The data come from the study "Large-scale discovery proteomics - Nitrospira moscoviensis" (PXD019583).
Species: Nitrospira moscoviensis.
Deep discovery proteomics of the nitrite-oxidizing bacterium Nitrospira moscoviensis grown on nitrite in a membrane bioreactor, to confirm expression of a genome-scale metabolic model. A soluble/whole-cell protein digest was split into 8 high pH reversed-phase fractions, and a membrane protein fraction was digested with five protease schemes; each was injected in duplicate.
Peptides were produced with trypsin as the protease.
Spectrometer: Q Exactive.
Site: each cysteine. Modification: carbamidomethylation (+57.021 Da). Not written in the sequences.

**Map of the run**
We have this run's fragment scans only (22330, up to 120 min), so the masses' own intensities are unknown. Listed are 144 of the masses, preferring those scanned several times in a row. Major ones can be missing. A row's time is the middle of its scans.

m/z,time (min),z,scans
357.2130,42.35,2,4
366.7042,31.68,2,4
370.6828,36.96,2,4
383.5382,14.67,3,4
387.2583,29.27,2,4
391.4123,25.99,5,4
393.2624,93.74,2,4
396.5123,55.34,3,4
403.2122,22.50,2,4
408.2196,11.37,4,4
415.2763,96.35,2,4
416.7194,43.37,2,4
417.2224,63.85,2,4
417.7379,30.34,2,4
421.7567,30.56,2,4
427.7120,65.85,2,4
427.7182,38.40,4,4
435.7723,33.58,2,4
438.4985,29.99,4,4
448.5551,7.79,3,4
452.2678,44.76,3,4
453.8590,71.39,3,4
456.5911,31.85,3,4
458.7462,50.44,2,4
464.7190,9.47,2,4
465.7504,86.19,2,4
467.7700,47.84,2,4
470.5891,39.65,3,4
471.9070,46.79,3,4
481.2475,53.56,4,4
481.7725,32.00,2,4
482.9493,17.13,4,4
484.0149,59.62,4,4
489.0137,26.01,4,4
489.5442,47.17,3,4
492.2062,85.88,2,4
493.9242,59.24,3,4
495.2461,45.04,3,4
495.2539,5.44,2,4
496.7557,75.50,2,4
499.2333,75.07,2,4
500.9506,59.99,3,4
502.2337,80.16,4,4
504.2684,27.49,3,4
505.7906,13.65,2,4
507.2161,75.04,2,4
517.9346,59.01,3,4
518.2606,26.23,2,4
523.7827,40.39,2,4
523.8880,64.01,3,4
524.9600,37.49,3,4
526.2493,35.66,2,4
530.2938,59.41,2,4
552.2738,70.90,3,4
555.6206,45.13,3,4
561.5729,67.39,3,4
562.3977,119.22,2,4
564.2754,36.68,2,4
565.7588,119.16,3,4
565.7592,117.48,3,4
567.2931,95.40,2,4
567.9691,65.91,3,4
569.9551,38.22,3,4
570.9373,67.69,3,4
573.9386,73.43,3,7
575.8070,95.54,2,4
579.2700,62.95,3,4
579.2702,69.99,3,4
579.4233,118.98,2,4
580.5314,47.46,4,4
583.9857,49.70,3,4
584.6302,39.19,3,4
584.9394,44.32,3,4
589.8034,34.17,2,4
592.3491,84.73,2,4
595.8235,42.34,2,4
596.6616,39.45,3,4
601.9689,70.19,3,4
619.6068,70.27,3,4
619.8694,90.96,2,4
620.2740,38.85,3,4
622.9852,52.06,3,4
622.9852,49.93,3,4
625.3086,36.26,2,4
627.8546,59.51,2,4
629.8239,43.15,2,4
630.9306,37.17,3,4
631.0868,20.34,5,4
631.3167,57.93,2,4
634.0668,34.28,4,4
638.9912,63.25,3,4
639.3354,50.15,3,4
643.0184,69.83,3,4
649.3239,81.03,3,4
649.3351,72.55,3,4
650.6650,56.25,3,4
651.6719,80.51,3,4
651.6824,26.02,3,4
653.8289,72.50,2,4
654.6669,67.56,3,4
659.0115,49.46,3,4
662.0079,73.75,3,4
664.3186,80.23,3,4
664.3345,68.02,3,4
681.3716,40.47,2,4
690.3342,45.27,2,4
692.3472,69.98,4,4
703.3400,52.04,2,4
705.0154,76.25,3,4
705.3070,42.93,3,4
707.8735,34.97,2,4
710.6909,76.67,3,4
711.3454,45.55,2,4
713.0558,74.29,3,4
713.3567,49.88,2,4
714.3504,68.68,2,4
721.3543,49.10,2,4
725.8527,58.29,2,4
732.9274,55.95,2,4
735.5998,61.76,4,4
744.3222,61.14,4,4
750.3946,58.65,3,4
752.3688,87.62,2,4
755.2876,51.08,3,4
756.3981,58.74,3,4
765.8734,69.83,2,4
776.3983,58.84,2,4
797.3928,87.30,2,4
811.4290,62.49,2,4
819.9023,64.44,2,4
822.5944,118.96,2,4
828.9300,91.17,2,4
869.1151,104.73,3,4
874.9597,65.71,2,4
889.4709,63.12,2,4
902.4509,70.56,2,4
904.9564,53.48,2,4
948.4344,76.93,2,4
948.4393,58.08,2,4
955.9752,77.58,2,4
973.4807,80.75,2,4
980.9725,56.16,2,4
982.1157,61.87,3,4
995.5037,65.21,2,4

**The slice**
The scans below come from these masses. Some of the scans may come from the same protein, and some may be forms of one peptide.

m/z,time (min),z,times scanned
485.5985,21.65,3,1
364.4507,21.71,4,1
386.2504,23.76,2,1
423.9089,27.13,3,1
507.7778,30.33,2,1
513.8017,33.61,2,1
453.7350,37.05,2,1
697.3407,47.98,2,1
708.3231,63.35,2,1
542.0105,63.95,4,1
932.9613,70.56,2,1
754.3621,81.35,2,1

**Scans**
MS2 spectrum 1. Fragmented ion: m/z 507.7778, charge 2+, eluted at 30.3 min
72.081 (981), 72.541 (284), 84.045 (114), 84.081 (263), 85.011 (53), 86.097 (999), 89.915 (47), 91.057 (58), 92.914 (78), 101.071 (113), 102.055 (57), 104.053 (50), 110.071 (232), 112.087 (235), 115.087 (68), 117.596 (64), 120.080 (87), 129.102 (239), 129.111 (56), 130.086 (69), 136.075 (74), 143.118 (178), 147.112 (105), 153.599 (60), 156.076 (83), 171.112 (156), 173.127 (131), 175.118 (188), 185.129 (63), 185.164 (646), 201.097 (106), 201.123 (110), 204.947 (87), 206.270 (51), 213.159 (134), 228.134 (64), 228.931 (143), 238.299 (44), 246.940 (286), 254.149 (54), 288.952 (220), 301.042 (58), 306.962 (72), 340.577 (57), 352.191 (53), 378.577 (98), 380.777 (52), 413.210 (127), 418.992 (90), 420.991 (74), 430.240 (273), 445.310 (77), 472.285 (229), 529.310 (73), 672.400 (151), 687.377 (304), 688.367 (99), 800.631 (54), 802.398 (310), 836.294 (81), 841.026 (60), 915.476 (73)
Suggested sequence: VLDGTVPTGR
Estimated confidence: good
Also possible: none in contention
Source protein: DNA-3-methyladenine glycosylase II (mag, A0A0K2G7B4)
Marked peaks: L/I immonium 86.097, V immonium 72.081, a2 185.164, y8 802.398, y7 687.377, y4 430.240, R-NH3 immonium 112.087, y1 175.118, b2 213.159, internal TV-CO 173.127, y4-NH3 413.210, internal TV 201.123, y5 529.310, y9 915.476

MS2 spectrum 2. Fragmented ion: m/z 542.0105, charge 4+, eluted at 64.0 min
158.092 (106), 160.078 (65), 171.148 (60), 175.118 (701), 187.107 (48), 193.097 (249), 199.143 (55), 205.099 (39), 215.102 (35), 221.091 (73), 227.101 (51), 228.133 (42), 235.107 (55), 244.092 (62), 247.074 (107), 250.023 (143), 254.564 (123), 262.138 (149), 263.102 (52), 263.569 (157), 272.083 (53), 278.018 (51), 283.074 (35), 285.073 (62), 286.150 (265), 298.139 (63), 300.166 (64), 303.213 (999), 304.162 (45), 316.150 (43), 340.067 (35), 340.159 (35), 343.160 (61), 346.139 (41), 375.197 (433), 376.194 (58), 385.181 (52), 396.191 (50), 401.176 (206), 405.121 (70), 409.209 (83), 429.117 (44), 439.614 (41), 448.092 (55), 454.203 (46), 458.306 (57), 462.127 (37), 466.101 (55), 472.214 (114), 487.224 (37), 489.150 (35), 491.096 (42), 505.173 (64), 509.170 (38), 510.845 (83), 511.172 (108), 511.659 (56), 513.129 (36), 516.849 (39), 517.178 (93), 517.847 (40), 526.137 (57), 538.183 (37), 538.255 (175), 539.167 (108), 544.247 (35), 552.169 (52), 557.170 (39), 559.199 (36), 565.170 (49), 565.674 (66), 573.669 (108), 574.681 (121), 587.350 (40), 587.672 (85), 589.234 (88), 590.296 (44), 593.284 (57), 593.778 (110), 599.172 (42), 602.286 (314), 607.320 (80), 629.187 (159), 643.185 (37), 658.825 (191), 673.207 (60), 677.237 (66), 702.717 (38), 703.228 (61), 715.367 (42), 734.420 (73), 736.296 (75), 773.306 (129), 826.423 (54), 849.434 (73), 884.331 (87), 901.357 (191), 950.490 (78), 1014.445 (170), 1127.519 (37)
Suggested sequence: MDVQDFLIQGEGREEDKR
Estimated confidence: firm
Also possible: none in contention
Source protein: Tetratricopeptide repeat protein (NITMOv2_0946, A0A0K2G8W4)
Marked peaks: y2 303.213, y1 175.118, y10++ 602.286, y11++ 658.825, y9++ 538.255, internal EGRE 472.214, y10-NH3++ 593.778, b2 247.074, y1-NH3 158.092, b5 589.234, b6 736.296, internal GEG 244.092, internal DVQ 343.160, y10-H2O++ 593.284, y12++ 715.367, b3 346.139

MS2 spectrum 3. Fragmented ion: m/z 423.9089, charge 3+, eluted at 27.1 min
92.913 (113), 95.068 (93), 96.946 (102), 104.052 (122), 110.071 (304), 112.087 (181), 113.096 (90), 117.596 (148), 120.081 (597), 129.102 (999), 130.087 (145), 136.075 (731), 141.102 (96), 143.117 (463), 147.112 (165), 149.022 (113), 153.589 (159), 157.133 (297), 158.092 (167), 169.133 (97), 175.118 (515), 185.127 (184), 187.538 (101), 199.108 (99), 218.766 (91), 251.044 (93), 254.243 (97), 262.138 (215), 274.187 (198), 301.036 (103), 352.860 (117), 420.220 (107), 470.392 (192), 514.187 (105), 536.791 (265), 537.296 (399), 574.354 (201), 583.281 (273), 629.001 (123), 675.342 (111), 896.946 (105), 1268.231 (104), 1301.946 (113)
Suggested sequence: KGYAYLALKDK
Estimated confidence: firm
Also possible: none in contention
Source protein: Putative Tol-Pal system protein YbgF (Modular protein) (NITMOv2_3694, A0A0K2GGL8)
Marked peaks: y1-H2O 129.102, Y immonium 136.075, b5 583.281, y2 262.138, y5 574.354, y1 147.112, y1-NH3 130.087, b4 420.220

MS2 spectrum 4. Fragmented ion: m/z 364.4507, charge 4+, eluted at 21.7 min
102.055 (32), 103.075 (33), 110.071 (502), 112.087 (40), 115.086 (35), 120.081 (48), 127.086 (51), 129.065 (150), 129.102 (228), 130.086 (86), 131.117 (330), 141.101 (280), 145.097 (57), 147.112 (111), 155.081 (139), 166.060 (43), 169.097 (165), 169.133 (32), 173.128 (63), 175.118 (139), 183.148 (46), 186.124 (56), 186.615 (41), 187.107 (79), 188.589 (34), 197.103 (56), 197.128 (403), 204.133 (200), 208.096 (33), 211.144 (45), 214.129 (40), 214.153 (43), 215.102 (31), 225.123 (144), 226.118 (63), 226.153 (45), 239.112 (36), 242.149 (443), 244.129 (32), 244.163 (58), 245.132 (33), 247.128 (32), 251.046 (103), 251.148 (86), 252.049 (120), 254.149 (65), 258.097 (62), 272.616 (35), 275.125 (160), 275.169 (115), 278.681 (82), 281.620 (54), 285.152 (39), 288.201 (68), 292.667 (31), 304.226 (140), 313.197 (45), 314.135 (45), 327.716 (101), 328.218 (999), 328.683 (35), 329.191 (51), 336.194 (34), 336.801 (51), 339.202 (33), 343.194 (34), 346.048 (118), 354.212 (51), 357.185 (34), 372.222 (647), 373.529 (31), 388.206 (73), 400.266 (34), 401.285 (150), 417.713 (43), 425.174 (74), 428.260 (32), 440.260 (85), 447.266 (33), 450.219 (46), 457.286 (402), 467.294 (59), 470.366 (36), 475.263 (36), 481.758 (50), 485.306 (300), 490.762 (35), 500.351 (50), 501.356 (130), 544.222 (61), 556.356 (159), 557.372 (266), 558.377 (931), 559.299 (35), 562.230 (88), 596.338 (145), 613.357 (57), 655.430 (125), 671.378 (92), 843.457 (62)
Suggested sequence: [Gln->pyro-Glu]-QIIHHTADVGRPK
Estimated confidence: firm
Also possible: none in contention
Source protein: Molybdopterin-synthase adenylyltransferase (thiF, A0A0K2GCY6)
Marked peaks: H immonium 110.071, a2 197.128, y4 457.286, y1-H2O 129.102, y5 556.356, b2 225.123, y1 147.112, y6 671.378, y1-NH3 130.086, y4-NH3 440.260, y5++ 278.681, internal HTAD 425.174, internal IHH 388.206, y8 843.457, y2 244.163, y5+++ 186.124, y9-H2O++ 481.758, b8++ 450.219, internal VGR 313.197, y2-H2O 226.153, R-NH3 immonium 112.087, b4 475.263, y10++ 559.299, y9++ 490.762, y6++ 336.194, b6++ 357.185, y3 400.266, a4 447.266, b2-NH3 208.096
Likely also present: APGVIIR [z=2] - b2 169.097, y1 175.118, b3 226.118, y2 288.201, y3 401.285, y4 500.351, y5 557.372

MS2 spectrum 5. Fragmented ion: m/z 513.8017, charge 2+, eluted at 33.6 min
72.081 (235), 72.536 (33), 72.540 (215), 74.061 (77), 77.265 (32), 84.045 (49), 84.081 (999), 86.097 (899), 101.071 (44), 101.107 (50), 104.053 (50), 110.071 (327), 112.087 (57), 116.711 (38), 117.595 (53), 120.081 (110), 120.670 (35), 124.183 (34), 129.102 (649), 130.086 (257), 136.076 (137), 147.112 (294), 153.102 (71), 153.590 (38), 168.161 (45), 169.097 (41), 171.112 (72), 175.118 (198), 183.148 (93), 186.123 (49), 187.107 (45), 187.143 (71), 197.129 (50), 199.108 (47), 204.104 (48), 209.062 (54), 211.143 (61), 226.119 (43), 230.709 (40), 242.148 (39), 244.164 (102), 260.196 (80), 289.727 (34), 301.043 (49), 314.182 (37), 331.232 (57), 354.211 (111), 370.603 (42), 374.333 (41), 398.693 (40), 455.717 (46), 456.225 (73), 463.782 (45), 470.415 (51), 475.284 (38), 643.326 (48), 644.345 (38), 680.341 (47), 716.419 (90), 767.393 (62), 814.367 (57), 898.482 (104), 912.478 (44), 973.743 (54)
Suggested sequence: KGYAYLALK
Estimated confidence: firm
Also possible: none in contention
Source protein: Putative Tol-Pal system protein YbgF (Modular protein) (NITMOv2_3694, A0A0K2GGL8)
Marked peaks: K-NH3 immonium 84.081, L/I immonium 86.097, y1-H2O 129.102, y1 147.112, y1-NH3 130.086, Y immonium 136.076, y2 260.196, y3 331.232, a1 101.107, b2 186.123, b2-NH3 169.097

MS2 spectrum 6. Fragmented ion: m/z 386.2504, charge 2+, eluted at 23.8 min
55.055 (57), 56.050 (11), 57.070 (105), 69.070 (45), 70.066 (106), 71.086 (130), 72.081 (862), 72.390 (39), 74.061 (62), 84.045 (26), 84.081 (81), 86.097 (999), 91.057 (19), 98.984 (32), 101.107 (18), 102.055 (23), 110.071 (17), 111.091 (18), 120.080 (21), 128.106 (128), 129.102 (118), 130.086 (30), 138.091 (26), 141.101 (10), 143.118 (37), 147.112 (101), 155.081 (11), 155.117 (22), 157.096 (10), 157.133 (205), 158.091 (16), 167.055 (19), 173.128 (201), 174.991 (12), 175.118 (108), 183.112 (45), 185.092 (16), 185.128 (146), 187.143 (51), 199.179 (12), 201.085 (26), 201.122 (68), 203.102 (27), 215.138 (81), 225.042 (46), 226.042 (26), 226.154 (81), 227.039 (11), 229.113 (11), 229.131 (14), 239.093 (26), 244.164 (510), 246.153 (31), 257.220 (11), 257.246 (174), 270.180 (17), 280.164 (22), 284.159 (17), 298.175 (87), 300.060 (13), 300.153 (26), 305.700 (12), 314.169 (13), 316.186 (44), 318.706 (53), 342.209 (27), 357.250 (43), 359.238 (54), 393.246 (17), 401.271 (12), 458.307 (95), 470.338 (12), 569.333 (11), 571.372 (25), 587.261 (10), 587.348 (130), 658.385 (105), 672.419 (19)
Suggested sequence: VTTIIPK
Estimated confidence: firm
Also possible: none in contention
Source protein: Molybdopterin-synthase adenylyltransferase (thiF, A0A0K2GCY6)
Marked peaks: L/I immonium 86.097, V immonium 72.081, y2 244.164, a2 173.128, y1-H2O 129.102, P immonium 70.066, y1 147.112, internal TTI-H2O 298.175, internal TI 215.138, y2-H2O 226.154, K-NH3 immonium 84.081, b2 201.122, T immonium 74.061, internal TI-CO 187.143, b2-H2O 183.112, internal TTI 316.186, y3 357.250, y1-NH3 130.086, internal TT 203.102, y5 571.372, y6 672.419, K immonium 101.107, b3-H2O 284.159, internal TT-H2O 185.092, y4 470.338

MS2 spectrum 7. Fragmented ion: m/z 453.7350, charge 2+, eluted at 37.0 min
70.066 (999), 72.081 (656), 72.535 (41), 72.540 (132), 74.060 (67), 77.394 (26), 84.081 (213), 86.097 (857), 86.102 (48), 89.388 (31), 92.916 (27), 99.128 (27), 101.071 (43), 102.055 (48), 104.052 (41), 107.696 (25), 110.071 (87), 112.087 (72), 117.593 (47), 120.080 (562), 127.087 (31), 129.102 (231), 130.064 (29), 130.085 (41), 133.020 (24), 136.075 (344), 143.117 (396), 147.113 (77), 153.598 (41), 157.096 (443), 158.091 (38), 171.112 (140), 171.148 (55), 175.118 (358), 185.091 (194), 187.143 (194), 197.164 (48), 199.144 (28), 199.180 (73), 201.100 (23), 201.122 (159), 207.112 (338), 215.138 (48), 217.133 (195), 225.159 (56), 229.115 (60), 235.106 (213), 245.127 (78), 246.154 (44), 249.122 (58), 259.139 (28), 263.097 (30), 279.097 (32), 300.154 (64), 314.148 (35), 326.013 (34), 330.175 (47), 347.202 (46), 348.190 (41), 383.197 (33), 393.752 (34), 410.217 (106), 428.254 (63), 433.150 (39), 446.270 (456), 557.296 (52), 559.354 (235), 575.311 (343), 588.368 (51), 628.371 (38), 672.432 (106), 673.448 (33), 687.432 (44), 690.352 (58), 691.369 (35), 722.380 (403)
Suggested sequence: SPFESLAR
Estimated confidence: firm
Also possible: none in contention
Source protein: DNA-3-methyladenine glycosylase II (mag, A0A0K2G7B4)
Marked peaks: P immonium 70.066, L/I immonium 86.097, F immonium 120.080, y4 446.270, a2 157.096, y6 722.380, y1 175.118, y5 575.311, internal PF-CO 217.133, b2 185.091, internal SL 201.122, y7++ 410.217, internal PF 245.127, R-NH3 immonium 112.087, y4-H2O 428.254, y5-H2O 557.296, E immonium 102.055, y2 246.154, y1-NH3 158.091, b3-H2O 314.148
Likely also present: AYIIVATR [z=2] - b2 235.106, y3 347.202, b3 348.190, y5 559.354, y6 672.432

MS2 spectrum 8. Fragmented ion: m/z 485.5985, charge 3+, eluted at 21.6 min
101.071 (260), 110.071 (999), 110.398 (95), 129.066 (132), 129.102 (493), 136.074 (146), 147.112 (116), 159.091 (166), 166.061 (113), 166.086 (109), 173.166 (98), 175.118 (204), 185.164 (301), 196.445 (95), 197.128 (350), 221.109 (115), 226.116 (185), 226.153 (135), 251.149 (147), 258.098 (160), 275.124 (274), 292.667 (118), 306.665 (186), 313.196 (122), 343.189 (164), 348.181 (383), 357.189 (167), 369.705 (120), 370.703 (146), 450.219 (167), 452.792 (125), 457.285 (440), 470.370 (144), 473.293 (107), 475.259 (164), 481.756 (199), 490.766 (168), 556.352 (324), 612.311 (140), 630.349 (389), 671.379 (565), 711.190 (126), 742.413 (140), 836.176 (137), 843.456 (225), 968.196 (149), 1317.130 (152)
Same neutral mass as scan 4, in a different charge state and at about the same time. Shared peaks include scan 4's b6++, b8++, y1, y4, y5, y6, y8 and y9++.
Suggested sequence: [Gln->pyro-Glu]-QIIHHTADVGRPK
Estimated confidence: firm
Also possible: none in contention
Source protein: Molybdopterin-synthase adenylyltransferase (thiF, A0A0K2GCY6)
Marked peaks: H immonium 110.071, y6 671.379, y1-H2O 129.102, y4 457.285, b6-H2O++ 348.181, a2 197.128, y5 556.352, internal HH 275.124, Q immonium 101.071, y8 843.456, y9-H2O++ 481.756, b5++ 306.665, y9++ 490.766, b6++ 357.189, b8++ 450.219, b4 475.259, internal IH 251.149, b5 612.311, y7 742.413, y2-H2O 226.153, internal VGR 313.196, y1 147.112

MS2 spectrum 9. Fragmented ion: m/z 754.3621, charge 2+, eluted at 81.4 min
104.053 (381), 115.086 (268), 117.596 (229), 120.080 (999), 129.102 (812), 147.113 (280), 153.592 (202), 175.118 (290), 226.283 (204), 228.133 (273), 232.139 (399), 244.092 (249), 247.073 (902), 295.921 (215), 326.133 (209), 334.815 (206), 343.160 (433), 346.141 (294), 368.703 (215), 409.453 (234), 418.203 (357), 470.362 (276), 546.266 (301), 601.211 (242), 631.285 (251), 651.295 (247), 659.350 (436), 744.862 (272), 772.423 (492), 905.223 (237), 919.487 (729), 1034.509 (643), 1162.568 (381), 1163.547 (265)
Compared with scan 2, the neutral mass is about 657.30 Da lighter. The peaks in common include that scan's b2, b3 and y1.
Suggested sequence: MDVQDFLIQGEGR
Estimated confidence: firm
Also possible: none in contention
Source protein: Tetratricopeptide repeat protein (NITMOv2_0946, A0A0K2G8W4)
Marked peaks: F immonium 120.080, b2 247.073, y8 919.487, y9 1034.509, y7 772.423, y6 659.350, internal DVQ 343.160, y2 232.139, M immonium 104.053, y10 1162.568, y4 418.203, y5 546.266, b3 346.141, y1 175.118, internal VQ 228.133, internal QD 244.092

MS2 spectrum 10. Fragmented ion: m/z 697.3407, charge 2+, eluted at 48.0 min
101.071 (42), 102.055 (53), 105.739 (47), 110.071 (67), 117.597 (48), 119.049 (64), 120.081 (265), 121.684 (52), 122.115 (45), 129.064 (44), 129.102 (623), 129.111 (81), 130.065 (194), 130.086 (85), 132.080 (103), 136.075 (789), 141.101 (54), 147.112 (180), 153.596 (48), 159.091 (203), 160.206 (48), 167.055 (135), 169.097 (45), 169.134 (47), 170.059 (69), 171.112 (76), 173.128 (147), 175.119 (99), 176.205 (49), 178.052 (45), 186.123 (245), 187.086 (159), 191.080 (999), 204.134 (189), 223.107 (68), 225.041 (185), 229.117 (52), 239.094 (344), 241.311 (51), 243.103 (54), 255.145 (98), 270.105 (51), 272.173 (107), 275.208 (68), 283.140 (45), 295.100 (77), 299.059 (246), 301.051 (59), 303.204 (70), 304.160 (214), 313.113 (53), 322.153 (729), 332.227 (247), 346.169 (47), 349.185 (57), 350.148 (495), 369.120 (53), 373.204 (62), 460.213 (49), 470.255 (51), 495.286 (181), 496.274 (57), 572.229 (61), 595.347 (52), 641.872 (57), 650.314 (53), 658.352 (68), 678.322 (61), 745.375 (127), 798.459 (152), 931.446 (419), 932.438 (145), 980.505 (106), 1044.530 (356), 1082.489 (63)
Suggested sequence: YWLGESYYGKK
Estimated confidence: firm
Also possible: none in contention
Source protein: Putative Tol-Pal system protein YbgF (Modular protein) (NITMOv2_3694, A0A0K2GGL8)
Marked peaks: Y immonium 136.075, a2 322.153, y1-H2O 129.102, b2 350.148, y8 931.446, y9 1044.530, y3 332.227, W immonium 159.091, y4 495.286, y1 147.112, y1-NH3 130.086, y2 275.208, y5 658.352, internal YGK 349.185, E immonium 102.055

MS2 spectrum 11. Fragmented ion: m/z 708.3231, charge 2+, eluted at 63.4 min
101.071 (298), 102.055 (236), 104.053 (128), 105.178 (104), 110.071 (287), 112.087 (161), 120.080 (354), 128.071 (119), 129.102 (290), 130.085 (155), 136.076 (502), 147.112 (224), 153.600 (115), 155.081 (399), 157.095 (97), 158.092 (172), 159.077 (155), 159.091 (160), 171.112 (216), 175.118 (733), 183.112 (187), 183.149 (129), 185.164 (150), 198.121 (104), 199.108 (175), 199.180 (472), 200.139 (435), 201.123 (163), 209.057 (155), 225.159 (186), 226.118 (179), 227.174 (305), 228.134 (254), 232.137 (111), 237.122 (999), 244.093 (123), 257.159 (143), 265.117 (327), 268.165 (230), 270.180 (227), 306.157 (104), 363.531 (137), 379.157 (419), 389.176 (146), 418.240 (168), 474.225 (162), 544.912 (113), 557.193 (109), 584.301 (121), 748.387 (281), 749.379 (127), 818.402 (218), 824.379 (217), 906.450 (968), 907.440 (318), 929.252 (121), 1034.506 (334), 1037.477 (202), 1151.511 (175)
Suggested sequence: TYNMPQEFVMR
Estimated confidence: firm
Also possible: none in contention
Source protein: Putative Glutathione-regulated potassium-efflux system (NITMOv2_4520, A0A0K2GJ47)
Marked peaks: a2 237.122, y7 906.450, y1 175.118, Y immonium 136.076, b3 379.157, F immonium 120.080, b2 265.117, Q immonium 101.071, E immonium 102.055, y8 1037.477, y9 1151.511, y1-NH3 158.092, R-NH3 immonium 112.087, M immonium 104.053, y2 306.157

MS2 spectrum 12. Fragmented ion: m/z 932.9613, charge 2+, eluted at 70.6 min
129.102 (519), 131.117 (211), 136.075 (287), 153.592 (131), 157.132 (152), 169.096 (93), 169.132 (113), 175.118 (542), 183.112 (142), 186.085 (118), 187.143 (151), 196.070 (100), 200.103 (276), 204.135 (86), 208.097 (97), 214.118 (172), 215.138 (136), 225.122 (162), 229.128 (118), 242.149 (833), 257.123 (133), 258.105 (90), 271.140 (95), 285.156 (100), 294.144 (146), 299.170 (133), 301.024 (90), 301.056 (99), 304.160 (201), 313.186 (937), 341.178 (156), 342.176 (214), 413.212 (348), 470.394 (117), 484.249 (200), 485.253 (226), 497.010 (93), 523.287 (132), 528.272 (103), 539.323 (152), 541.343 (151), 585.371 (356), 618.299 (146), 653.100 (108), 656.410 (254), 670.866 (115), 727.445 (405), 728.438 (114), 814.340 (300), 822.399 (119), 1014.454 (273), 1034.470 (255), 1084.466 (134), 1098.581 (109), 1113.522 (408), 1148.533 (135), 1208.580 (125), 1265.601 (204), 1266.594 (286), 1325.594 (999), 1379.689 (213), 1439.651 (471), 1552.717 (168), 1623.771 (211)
Suggested sequence: IQALNPDVTVSMYEER
Estimated confidence: good
Also possible: none in contention
Source protein: Molybdopterin-synthase adenylyltransferase (thiF, A0A0K2GCY6)
Marked peaks: y11 1325.594, b3 313.186, b2 242.149, y1 175.118, y12 1439.651, y9 1113.522, y6 814.340, Y immonium 136.075, internal QA 200.103, y8 1014.454, y14 1623.771, y2 304.160, y13 1552.717, b2-NH3 225.122, internal ALN 299.170, b5-NH3 523.287

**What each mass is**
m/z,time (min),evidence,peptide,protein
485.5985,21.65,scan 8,[Gln->pyro-Glu]-QIIHHTADVGRPK,thiF
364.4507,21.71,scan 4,[Gln->pyro-Glu]-QIIHHTADVGRPK,thiF
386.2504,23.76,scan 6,VTTIIPK,thiF
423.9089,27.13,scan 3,KGYAYLALKDK,Putative Tol-Pal system protein YbgF (Modular protein) (A0A0K2GGL8)
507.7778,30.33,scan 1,VLDGTVPTGR,mag
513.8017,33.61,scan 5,KGYAYLALK,Putative Tol-Pal system protein YbgF (Modular protein) (A0A0K2GGL8)
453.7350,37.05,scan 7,SPFESLAR,mag
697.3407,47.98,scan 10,YWLGESYYGKK,Putative Tol-Pal system protein YbgF (Modular protein) (A0A0K2GGL8)
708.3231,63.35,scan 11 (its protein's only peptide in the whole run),TYNMPQEFVMR,Putative Glutathione-regulated potassium-efflux system (A0A0K2GJ47) (rests on one peptide)
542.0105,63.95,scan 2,MDVQDFLIQGEGREEDKR,Tetratricopeptide repeat protein (A0A0K2G8W4)
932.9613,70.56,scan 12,IQALNPDVTVSMYEER,thiF
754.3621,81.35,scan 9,MDVQDFLIQGEGR,Tetratricopeptide repeat protein (A0A0K2G8W4)

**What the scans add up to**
- Scans 1 and 7: 2 peptides of DNA-3-methyladenine glycosylase II (mag, A0A0K2G7B4). These scans cover residues 40-47 and 109-118 of its 217 residues.
- Scans 2 and 9: 2 peptides of Tetratricopeptide repeat protein (NITMOv2_0946, A0A0K2G8W4). These scans cover residues 1-18 of its 171 residues.
- Scans 3, 5 and 10: 3 peptides of Putative Tol-Pal system protein YbgF (Modular protein) (NITMOv2_3694, A0A0K2GGL8). These scans cover residues 446-456 and 485-495 of its 529 residues.
- Scans 4, 6, 8 and 12: 3 peptides of Molybdopterin-synthase adenylyltransferase (thiF, A0A0K2GCY6). These scans cover residues 73-85, 93-108 and 160-166 of its 273 residues.